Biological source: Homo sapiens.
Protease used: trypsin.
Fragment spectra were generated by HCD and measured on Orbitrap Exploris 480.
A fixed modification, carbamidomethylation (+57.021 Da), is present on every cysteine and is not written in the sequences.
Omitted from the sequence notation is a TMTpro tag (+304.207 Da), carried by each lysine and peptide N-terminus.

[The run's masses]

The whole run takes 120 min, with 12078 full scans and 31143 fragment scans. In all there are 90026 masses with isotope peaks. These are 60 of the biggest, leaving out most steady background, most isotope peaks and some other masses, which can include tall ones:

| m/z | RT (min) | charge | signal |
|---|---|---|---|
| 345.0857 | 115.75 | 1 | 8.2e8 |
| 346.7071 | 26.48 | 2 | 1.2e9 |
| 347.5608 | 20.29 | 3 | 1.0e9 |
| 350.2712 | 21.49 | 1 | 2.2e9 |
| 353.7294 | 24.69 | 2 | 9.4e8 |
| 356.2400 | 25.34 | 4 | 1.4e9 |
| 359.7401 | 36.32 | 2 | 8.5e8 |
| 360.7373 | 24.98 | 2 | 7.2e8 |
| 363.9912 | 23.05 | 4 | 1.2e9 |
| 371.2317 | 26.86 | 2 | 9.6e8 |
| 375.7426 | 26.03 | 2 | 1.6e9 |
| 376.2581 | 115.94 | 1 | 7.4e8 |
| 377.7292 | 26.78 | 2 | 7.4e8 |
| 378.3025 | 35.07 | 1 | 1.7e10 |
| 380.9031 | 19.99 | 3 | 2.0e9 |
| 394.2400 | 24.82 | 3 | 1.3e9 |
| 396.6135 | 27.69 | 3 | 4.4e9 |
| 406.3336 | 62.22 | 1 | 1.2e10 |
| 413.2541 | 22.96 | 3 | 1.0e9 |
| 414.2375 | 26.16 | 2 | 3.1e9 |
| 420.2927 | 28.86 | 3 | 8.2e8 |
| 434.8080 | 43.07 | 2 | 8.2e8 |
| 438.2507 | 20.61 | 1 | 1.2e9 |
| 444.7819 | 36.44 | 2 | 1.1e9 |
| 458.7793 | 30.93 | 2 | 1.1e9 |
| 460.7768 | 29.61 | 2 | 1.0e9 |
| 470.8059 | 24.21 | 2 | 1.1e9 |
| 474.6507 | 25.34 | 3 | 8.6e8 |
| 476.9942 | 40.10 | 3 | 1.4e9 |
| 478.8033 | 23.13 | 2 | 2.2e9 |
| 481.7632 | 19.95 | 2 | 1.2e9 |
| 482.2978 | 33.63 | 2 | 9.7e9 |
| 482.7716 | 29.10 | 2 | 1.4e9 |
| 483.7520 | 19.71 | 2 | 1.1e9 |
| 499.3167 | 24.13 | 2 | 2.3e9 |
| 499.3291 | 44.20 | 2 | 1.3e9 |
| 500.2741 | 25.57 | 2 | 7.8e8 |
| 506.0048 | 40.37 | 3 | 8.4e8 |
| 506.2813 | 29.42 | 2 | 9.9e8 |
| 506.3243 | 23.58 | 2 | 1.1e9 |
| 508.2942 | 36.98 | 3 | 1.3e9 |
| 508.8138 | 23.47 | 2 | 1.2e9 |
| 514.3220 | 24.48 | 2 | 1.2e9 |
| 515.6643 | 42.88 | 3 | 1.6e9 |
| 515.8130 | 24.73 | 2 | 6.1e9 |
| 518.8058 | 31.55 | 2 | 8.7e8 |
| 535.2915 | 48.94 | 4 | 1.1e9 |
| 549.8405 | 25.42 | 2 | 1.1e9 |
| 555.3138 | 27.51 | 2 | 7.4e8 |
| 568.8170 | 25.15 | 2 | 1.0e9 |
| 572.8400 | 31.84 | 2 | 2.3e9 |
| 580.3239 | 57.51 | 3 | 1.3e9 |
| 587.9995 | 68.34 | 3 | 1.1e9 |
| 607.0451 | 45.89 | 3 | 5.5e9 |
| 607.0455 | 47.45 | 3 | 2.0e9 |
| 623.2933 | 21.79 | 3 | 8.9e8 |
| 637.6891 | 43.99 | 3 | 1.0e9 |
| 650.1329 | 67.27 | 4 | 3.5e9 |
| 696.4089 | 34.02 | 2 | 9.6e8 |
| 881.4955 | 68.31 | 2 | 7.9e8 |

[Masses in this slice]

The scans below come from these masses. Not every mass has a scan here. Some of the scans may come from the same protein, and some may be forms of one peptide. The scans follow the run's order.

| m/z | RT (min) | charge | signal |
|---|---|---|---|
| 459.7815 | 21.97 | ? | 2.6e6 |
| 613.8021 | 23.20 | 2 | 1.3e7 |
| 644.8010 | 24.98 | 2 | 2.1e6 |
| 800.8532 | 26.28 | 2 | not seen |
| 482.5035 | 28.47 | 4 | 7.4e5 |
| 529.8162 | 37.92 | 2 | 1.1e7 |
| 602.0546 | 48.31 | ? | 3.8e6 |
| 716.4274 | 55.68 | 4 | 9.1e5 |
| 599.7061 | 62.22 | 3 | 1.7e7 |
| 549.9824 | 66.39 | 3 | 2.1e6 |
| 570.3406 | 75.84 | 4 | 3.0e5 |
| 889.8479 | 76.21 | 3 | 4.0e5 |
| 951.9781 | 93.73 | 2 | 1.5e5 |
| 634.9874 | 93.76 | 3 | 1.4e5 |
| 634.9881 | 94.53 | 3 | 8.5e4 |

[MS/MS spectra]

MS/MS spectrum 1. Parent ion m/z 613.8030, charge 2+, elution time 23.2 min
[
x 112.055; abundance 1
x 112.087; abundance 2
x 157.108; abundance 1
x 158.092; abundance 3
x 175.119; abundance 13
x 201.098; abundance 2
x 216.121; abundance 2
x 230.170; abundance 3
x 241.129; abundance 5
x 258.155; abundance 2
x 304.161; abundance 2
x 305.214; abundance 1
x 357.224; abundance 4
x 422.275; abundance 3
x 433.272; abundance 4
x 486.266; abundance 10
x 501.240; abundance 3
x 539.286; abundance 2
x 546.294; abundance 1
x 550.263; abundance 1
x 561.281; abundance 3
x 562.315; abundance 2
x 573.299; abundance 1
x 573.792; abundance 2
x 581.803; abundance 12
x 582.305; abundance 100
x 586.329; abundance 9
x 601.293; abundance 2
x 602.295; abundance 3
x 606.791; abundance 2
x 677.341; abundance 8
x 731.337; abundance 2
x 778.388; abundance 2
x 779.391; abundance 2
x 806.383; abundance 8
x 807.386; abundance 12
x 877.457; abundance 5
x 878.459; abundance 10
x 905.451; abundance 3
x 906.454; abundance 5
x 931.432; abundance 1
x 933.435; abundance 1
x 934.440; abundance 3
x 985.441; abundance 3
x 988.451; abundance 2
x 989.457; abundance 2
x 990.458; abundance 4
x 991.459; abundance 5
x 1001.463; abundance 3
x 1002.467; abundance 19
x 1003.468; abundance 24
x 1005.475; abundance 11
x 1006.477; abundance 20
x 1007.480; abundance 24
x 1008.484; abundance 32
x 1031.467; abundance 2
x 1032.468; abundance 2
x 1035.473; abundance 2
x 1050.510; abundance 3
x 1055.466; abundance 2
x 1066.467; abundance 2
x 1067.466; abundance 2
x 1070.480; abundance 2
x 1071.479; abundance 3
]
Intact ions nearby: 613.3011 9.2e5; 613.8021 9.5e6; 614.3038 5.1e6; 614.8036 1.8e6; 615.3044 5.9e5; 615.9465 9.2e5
Rank 1: QEDEVM[Oxidation]R (fairly confident)
Ions assigned:
mz,ion
112.087,imm. R-NH3
157.108,y1-H2O
158.092,y1-NH3
175.119,y1
258.155,y2-CH4SO
305.214,cleaved tag
357.224,y3-CH4SO
433.272,b1
486.266,y4-CH4SO
550.263,y4
562.315,b2
581.803,precursor-CH4SO^2+
601.293,y5-CH4SO
677.341,b3
778.388,a4
806.383,b4
877.457,a5
905.451,b5

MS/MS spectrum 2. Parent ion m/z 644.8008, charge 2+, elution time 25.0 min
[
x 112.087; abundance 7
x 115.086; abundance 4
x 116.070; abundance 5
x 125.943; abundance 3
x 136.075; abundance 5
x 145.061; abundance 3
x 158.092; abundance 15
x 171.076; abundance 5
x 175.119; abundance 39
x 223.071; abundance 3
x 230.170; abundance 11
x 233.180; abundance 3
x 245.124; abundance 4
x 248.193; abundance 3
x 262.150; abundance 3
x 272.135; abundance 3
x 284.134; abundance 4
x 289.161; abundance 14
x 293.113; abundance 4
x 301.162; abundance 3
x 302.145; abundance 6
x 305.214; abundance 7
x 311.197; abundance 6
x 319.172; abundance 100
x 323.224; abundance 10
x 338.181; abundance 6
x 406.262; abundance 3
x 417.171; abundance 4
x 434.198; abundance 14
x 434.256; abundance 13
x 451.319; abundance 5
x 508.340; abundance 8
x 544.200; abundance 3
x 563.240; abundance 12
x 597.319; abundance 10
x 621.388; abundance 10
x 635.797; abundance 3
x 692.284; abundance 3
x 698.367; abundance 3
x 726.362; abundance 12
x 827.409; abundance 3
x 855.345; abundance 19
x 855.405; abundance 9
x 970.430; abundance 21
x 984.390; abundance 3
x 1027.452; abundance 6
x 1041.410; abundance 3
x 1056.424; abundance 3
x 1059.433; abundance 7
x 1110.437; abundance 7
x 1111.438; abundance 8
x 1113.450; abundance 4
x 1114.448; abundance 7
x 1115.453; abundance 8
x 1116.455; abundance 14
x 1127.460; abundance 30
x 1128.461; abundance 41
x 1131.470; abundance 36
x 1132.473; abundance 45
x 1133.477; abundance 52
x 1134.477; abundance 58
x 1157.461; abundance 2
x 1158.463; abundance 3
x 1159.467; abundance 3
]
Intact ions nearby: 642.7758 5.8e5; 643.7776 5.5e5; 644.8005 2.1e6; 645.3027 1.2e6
Rank 1: EYEEDGSR (confident)
Ions assigned:
mz,ion
112.087,imm. R-NH3
136.075,imm. Y
158.092,y1-NH3
175.119,y1
245.124,y2-NH3
262.150,y2
301.162,y3-H2O
302.145,y3-NH3
305.214,cleaved tag
319.172,y3
406.262,a1
417.171,y4-NH3
434.198,y4
434.256,b1
563.240,y5
597.319,b2
635.797,precursor-H2O^2+
692.284,y6
698.367,a3
726.362,b3
827.409,a4
855.345,y7
855.405,b4
970.430,b5
1027.452,b6

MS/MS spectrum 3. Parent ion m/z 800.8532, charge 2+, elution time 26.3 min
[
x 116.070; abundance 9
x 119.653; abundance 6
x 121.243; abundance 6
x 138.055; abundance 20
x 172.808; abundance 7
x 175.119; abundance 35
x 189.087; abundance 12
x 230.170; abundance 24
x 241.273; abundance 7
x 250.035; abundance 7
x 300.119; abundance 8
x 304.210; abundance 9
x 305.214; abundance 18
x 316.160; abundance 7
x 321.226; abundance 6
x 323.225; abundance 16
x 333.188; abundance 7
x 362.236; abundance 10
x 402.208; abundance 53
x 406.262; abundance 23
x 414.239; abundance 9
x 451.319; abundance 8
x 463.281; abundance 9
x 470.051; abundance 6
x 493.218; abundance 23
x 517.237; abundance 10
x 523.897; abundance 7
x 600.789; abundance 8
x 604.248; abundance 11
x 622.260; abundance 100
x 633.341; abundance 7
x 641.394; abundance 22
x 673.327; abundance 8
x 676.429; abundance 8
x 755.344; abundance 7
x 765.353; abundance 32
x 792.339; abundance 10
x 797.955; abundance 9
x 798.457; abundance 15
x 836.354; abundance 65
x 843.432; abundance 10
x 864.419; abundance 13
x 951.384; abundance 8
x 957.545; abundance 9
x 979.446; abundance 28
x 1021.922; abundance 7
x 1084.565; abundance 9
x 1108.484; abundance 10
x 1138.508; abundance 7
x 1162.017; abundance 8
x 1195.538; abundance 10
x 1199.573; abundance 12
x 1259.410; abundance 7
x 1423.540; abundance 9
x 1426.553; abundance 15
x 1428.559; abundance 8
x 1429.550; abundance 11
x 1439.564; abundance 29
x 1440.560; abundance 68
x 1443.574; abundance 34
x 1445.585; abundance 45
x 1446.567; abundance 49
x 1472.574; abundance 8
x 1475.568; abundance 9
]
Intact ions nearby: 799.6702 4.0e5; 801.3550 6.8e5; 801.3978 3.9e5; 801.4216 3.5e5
Rank 1: GCQDVDECASR (confident)
Ions assigned:
mz,ion
175.119,y1
305.214,cleaved tag
316.160,y3-NH3
333.188,y3
362.236,b1
493.218,y4
604.248,y5-H2O
622.260,y5
765.353,b4
792.339,precursor-NH3^2+
836.354,y7
864.419,b5
951.384,y8
979.446,b6
1108.484,b7

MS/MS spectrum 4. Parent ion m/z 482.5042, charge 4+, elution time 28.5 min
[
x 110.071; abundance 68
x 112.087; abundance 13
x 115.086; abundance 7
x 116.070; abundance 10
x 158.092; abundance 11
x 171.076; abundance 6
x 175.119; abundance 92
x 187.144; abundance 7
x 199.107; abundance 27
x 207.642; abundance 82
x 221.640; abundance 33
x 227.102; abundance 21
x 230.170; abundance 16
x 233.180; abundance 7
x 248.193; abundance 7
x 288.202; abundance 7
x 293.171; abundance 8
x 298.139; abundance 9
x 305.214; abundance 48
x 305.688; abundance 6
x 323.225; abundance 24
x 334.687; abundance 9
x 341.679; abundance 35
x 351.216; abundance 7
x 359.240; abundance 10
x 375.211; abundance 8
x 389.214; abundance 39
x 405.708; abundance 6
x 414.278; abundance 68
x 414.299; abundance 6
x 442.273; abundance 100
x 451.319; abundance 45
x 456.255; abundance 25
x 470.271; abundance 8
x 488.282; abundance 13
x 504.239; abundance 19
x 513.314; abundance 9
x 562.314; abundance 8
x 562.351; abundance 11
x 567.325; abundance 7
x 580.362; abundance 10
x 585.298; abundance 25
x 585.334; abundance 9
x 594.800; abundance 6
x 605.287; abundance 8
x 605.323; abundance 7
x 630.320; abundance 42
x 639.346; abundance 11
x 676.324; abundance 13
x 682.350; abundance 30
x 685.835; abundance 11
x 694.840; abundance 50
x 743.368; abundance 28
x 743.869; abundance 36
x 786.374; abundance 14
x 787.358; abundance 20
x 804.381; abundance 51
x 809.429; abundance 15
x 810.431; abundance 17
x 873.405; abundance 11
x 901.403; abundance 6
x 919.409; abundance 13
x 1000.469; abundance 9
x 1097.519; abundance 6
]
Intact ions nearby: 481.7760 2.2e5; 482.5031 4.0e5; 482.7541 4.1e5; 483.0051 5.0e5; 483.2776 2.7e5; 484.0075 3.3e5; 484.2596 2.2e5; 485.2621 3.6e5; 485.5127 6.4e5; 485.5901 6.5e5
Rank 1: HPEALRDQATDVDR (confident)
Ions assigned:
mz,ion
110.071,imm. H
112.087,imm. R-NH3
158.092,y1-NH3
175.119,y1
199.107,internal PE-CO
221.640,b1^2+
227.102,internal PE
298.139,internal PEA
305.214,cleaved tag
334.687,b3^2+
375.211,b7^3+
389.214,y3
414.278,a1
442.273,b1
456.255,internal ALRD
470.271,internal EALR
504.239,y4
562.314,b7^2+
567.325,internal PEALR
594.800,y10^2+
605.287,y5
630.320,y11^2+
676.324,y6
682.350,internal PEALRD
685.835,y12-H2O^2+
694.840,y12^2+
743.368,y13^2+
743.869,y13^2+ isotope
786.374,y7-H2O
787.358,y7-NH3
804.381,y7
810.431,b12-H2O^2+
901.403,y8-H2O
919.409,y8

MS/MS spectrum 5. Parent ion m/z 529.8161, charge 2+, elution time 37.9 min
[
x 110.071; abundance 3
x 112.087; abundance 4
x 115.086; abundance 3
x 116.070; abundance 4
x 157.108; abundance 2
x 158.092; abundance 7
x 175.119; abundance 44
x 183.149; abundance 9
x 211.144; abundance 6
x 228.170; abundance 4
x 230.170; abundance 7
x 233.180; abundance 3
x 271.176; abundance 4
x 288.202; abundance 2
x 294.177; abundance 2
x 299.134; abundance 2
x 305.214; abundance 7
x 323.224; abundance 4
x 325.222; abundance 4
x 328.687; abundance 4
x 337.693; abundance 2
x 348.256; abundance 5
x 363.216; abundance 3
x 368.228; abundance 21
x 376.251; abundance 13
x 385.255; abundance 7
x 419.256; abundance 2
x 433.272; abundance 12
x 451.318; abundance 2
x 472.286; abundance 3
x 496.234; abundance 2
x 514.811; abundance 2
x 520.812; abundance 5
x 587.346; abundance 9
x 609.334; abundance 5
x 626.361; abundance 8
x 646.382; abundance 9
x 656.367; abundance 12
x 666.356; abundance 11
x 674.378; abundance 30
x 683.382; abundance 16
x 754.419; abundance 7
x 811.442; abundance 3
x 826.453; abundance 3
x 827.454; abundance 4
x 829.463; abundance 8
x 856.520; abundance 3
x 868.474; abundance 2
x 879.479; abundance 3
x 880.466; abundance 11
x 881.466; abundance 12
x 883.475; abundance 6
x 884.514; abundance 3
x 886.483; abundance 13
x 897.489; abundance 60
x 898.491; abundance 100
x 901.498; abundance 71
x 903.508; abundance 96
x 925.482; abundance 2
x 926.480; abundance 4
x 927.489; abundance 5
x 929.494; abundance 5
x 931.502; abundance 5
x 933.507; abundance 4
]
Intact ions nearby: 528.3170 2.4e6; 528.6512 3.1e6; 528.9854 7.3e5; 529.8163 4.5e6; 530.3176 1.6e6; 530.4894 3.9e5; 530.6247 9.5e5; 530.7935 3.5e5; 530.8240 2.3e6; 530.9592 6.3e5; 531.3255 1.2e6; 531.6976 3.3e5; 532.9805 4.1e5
Rank 1: AGPGSPLR (confident)
Ions assigned:
mz,ion
112.087,imm. R-NH3
157.108,y1-H2O
158.092,y1-NH3
175.119,y1
271.176,y2-NH3
288.202,y2
299.134,internal GPGS
305.214,cleaved tag
348.256,a1
368.228,y3-NH3
376.251,b1
385.255,y3
433.272,b2
472.286,y4
520.812,precursor-H2O^2+
587.346,b4
609.334,y6-NH3
626.361,y6
646.382,a5
656.367,b5-H2O
666.356,y7-NH3
674.378,b5
683.382,y7
856.520,a7
884.514,b7

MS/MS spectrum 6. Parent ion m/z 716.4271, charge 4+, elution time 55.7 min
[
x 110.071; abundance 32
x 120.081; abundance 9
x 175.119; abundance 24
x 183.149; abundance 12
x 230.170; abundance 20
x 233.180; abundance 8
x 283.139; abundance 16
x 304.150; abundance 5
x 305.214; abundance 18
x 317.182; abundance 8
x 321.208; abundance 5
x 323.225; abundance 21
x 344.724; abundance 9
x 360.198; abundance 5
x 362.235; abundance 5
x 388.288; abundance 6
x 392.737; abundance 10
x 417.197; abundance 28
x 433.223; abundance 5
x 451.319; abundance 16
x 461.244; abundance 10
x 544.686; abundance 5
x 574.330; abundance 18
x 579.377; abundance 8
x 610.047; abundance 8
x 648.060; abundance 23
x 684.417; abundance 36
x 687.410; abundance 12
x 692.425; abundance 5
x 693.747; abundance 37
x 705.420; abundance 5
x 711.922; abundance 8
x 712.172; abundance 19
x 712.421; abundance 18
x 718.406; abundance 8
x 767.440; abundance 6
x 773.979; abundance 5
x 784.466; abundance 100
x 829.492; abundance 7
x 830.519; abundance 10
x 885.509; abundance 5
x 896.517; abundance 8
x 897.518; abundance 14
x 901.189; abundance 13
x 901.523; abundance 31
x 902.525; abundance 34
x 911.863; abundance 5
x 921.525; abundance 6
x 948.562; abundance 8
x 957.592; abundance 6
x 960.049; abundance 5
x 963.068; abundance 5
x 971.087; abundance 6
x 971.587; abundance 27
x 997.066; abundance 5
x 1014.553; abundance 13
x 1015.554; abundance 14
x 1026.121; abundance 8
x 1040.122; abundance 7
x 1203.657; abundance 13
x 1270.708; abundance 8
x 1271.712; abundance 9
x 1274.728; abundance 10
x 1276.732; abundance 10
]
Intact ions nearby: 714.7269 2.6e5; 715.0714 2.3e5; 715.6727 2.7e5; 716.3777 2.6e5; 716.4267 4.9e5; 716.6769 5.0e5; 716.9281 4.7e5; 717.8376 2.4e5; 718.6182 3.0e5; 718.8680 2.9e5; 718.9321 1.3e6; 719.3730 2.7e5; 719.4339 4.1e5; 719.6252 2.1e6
Rank 1: QVRPVTEKLPANHPLLTGQR (confident)
Ions assigned:
mz,ion
110.071,imm. H
175.119,y1
283.139,internal PAN
305.214,cleaved tag
344.724,b3^2+
360.198,y3
392.737,y7^2+
461.244,y4
574.330,y5
610.047,b11^3+
648.060,b12^3+
687.410,y6
693.747,b13^3+
711.922,precursor-H2O^4+
712.172,precursor-NH3^4+
712.421,precursor-NH3^4+ isotope
767.440,y7-NH3
773.979,b8^2+
784.466,y7
830.519,b9^2+
921.525,y8
963.068,b12-NH3^2+
971.587,b12^2+
1040.122,b13^2+
1203.657,y11

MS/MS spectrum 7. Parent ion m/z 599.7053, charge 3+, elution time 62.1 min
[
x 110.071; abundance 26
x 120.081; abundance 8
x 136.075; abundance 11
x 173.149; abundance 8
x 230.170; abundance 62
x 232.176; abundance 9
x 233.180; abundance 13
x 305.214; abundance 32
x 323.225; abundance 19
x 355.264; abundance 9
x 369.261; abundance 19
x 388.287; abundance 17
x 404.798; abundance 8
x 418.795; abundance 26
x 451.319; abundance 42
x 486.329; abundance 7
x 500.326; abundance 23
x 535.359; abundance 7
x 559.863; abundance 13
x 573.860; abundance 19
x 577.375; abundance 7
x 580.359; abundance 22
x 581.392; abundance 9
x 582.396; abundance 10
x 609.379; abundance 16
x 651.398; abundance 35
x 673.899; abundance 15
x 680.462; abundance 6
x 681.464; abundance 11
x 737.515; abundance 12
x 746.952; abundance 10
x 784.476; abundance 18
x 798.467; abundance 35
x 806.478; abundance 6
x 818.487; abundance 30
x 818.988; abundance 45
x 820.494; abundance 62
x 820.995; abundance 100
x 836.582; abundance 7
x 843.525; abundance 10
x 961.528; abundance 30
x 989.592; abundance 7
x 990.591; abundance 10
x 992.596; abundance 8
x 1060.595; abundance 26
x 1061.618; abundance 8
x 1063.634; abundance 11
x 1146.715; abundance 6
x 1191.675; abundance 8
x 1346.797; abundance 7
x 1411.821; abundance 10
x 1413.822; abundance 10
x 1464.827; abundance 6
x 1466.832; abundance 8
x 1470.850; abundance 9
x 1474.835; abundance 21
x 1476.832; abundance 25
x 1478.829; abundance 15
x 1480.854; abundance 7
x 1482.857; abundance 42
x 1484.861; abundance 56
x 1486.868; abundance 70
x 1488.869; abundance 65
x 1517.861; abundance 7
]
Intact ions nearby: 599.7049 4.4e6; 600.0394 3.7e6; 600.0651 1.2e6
Rank 1: KVYFAEK (confident)
Ions assigned:
mz,ion
120.081,imm. F
136.075,imm. Y
305.214,cleaved tag
369.261,b1^2+
418.795,b2^2+
451.319,y1
500.326,b3^2+
573.860,b4^2+
580.359,y2
609.379,b5^2+
651.398,y3
673.899,b6^2+
737.515,b1
798.467,y4
836.582,b2
961.528,y5
1060.595,y6
1146.715,b4
1346.797,b6

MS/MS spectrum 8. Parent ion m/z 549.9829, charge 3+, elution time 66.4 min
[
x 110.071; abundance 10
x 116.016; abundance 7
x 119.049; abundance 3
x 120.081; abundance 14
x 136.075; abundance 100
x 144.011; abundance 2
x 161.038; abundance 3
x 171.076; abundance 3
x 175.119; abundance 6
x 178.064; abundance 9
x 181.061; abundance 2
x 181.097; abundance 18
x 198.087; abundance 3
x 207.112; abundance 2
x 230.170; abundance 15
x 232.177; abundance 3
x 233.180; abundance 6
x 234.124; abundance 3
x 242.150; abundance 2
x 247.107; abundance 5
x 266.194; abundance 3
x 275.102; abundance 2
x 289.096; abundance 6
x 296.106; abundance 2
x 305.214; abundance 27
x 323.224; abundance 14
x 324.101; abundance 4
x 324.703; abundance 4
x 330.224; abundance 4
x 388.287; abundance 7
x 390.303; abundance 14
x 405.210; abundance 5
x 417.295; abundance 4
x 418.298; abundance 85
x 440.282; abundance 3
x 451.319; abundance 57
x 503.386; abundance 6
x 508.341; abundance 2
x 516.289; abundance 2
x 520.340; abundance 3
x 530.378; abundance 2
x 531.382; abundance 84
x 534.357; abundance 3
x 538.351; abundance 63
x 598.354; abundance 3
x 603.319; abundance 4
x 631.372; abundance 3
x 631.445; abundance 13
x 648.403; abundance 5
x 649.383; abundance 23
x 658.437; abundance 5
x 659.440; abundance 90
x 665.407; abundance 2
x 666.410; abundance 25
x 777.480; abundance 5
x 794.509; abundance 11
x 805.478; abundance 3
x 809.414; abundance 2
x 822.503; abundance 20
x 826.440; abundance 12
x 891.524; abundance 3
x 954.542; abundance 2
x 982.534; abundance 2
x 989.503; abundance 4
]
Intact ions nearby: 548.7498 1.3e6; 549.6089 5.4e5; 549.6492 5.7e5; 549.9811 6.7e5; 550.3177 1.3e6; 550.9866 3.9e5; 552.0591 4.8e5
Rank 1: LIQYCQSK (confident)
Ions assigned:
mz,ion
136.075,imm. Y
242.150,internal IQ
289.096,internal CQ
296.106,internal YC-CO
305.214,cleaved tag
324.101,internal YC
324.703,y3-H2O^2+
390.303,a1
405.210,y4-NH3^2+
418.298,b1
451.319,y1
503.386,a2
520.340,y2-H2O
531.382,b2
538.351,y2
631.445,a3
648.403,y3-H2O
649.383,y3-NH3
659.440,b3
666.410,y3
794.509,a4
805.478,b4-NH3
809.414,y4-NH3
822.503,b4
826.440,y4
954.542,a5
982.534,b5
989.503,y5

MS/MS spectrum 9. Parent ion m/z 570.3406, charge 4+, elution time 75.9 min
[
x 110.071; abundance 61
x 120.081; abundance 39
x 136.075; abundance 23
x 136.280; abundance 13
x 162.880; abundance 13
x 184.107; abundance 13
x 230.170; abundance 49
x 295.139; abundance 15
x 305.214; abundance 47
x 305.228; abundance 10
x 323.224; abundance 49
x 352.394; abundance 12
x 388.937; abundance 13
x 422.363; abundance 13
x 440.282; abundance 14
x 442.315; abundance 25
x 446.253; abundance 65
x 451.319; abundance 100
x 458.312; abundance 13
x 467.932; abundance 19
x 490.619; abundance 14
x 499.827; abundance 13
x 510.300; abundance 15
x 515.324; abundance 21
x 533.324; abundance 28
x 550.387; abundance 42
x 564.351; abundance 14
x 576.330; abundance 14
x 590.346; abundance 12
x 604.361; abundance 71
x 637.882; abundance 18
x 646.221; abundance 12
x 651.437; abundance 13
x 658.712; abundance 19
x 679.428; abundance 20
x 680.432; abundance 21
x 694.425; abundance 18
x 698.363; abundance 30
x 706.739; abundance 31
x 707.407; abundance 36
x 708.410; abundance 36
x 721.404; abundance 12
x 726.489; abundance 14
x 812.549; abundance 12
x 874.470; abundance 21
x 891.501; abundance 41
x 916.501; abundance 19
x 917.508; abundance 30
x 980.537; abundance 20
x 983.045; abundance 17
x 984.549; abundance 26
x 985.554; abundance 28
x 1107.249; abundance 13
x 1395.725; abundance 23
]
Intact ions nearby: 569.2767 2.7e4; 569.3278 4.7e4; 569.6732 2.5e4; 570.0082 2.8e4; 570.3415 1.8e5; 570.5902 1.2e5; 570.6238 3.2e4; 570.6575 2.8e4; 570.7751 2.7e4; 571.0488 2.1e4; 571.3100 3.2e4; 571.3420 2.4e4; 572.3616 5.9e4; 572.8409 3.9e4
Rank 1: RAPFDLFEN[Deamidated]KK (confident)
Ions assigned:
mz,ion
120.081,imm. F
305.214,cleaved tag
442.315,y2^2+
446.253,b5^2+
451.319,y1
499.827,y3^2+
515.324,b2-NH3
564.351,y4^2+
576.330,b7^2+
637.882,y5^2+
694.425,y6^2+
698.363,b9^2+
874.470,b5-NH3
891.501,b5
1395.725,b9

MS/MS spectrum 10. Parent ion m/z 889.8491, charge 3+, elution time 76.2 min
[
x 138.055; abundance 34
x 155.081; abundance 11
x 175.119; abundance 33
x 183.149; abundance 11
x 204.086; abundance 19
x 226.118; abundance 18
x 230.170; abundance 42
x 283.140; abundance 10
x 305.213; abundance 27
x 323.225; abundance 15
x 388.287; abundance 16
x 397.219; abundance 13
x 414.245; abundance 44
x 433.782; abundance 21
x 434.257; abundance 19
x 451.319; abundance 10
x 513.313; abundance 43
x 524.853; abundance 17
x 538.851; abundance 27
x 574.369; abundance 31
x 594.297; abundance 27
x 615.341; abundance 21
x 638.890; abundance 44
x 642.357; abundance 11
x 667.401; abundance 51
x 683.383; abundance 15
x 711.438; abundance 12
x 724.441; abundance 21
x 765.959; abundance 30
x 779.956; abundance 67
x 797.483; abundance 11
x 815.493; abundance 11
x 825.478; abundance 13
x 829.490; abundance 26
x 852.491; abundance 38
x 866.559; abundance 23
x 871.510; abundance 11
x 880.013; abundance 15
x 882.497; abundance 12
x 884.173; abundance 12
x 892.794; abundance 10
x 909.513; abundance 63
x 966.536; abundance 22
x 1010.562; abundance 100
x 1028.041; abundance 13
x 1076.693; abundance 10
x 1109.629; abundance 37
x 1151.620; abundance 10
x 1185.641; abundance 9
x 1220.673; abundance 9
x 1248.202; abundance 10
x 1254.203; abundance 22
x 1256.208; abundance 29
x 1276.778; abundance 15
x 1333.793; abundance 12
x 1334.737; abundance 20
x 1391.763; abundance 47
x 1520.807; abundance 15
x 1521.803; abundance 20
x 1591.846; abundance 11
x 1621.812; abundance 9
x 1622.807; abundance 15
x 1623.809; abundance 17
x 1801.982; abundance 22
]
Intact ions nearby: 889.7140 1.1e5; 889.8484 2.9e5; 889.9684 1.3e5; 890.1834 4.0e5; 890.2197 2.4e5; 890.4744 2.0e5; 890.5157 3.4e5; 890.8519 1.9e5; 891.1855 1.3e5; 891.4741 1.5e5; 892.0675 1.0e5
Rank 1: EKPLAEGPQVTGPIEVPAAR (confident)
Ions assigned:
mz,ion
155.081,internal GP
175.119,y1
226.118,internal PQ
283.140,internal GPQ
305.213,cleaved tag
397.219,y4-NH3
414.245,y4
433.782,b2^2+
434.257,b1
513.313,y5
538.851,b4^2+
574.369,b5^2+
638.890,b6^2+
642.357,y6
667.401,b7^2+
779.956,b9^2+
829.490,b10^2+
852.491,y8
866.559,b2
880.013,b11^2+
884.173,precursor-NH3^3+
909.513,y9
1010.562,y10
1076.693,b4
1109.629,y11
1276.778,b6
1333.793,b7
1334.737,y13
1391.763,y14
1520.807,y15
1521.803,y15 isotope
1591.846,y16
1801.982,y18

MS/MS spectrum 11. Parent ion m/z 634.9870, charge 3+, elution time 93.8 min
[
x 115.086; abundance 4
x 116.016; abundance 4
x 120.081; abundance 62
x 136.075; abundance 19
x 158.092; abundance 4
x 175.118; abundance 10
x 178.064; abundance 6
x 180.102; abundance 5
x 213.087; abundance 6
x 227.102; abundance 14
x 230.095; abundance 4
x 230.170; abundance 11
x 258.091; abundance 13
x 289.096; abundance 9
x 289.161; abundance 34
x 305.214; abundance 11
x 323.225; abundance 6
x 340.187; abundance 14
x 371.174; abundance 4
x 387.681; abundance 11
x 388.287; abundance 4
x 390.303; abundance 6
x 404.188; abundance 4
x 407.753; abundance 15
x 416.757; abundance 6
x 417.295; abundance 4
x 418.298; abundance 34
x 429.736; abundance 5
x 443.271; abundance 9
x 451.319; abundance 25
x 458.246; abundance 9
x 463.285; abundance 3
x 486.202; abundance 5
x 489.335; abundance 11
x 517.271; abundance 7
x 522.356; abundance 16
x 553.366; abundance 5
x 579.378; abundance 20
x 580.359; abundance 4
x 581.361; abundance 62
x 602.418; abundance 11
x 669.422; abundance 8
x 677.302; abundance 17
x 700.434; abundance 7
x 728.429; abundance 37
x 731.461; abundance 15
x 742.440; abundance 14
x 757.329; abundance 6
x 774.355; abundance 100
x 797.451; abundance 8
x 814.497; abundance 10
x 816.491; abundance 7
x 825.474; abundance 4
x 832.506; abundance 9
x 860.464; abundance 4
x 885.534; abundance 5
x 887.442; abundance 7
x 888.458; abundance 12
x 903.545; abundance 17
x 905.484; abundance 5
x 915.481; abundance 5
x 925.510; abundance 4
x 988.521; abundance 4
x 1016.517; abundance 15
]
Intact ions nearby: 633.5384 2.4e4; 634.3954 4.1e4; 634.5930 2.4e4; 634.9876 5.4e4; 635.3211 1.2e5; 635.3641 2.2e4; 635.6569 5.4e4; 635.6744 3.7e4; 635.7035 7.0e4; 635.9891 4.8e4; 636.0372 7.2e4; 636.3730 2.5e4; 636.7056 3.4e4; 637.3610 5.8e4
Rank 1: IYFCQIPCLN[Deamidated]GGR (confident)
Ions assigned:
mz,ion
120.081,imm. F
136.075,imm. Y
158.092,y1-NH3
175.118,y1
230.095,internal PC-CO
258.091,internal PC
289.096,internal CQ
289.161,y3
305.214,cleaved tag
371.174,internal IPC
387.681,y7^2+
390.303,a1
404.188,y4
418.298,b1
486.202,internal PCLN[Deamidated]
517.271,y5
553.366,a2
581.361,b2
677.302,y6
700.434,a3
728.429,b3
757.329,y7-NH3
774.355,y7
860.464,a4
887.442,y8
888.458,b4
988.521,a5
1016.517,b5

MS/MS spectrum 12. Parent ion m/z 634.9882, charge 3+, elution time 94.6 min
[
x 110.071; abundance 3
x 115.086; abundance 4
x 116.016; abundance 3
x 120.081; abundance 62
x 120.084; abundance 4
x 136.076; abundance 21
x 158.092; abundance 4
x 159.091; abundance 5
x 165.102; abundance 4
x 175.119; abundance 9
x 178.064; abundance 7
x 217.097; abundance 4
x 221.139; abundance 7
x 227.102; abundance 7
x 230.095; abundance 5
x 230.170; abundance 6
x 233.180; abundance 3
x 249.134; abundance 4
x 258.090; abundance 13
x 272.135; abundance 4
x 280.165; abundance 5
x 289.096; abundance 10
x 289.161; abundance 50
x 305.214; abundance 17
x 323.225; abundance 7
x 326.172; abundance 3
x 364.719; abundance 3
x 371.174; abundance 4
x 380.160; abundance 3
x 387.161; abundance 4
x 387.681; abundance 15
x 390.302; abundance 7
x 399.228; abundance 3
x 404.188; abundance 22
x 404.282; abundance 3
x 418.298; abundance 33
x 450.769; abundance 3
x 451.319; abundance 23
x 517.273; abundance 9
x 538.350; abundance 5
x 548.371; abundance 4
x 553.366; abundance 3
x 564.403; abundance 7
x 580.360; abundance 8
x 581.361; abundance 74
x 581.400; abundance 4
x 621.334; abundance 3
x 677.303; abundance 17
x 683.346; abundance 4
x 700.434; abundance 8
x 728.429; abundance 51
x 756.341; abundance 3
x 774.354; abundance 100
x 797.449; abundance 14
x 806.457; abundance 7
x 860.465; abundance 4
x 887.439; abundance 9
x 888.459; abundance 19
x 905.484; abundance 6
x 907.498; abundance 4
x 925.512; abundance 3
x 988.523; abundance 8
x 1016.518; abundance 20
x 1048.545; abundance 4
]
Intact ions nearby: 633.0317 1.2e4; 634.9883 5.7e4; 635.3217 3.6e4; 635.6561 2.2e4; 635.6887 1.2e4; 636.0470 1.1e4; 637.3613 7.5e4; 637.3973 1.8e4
The same precursor as scan 11. The peaks in common include that scan's y1, y3, y4, y5, y6, y7, y7^2+ and y8.
Rank 1: IYFCQIPCLN[Deamidated]GGR (confident)
Ions assigned:
mz,ion
120.081,imm. F
136.076,imm. Y
158.092,y1-NH3
175.119,y1
230.095,internal PC-CO
258.090,internal PC
272.135,y3-NH3
289.096,internal CQ
289.161,y3
305.214,cleaved tag
371.174,internal IPC
387.161,y4-NH3
387.681,y7^2+
390.302,a1
404.188,y4
418.298,b1
517.273,y5
553.366,a2
581.361,b2
677.303,y6
700.434,a3
728.429,b3
774.354,y7
860.465,a4
887.439,y8
888.459,b4
988.523,a5
1016.518,b5

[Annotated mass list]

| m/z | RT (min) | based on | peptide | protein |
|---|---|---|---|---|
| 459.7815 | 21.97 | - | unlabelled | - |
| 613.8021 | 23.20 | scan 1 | QEDEVM[Oxidation]R | ARPC3 |
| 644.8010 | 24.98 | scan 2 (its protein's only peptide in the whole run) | EYEEDGSR | ACTR1B (rests on one peptide) |
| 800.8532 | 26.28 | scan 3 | GCQDVDECASR | LTBP2 |
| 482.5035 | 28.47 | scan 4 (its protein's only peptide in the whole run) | HPEALRDQATDVDR | SNED1 (rests on one peptide) |
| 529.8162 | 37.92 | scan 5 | AGPGSPLR | PTPN6 |
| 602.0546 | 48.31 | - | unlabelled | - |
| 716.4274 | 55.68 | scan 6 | QVRPVTEKLPANHPLLTGQR | ATP6V1A |
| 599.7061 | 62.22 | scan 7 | KVYFAEK | CRIP2 |
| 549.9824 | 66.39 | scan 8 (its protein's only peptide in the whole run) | LIQYCQSK | AKR1B1 (rests on one peptide) |
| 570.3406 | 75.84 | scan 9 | RAPFDLFEN[Deamidated]KK | HSP90AB1 (or a close relative) |
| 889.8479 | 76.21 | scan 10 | EKPLAEGPQVTGPIEVPAAR | CRIP2 |
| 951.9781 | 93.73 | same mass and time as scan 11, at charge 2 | IYFCQIPCLN[Deamidated]GGR | LTBP2 |
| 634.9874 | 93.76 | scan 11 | IYFCQIPCLN[Deamidated]GGR | LTBP2 |
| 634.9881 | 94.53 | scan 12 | IYFCQIPCLN[Deamidated]GGR | LTBP2 |

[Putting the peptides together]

- Scans 3, 11 and 12: 2 peptides of Latent-transforming growth factor beta-binding protein 2 (LTBP2, Q14767). These scans cover residues 397-409 and 1048-1058 of its 1821 residues.
- Scans 7 and 10: 2 peptides of Cysteine-rich protein 2 (CRIP2, P52943). These scans cover residues 78-97 and 132-138 of its 208 residues.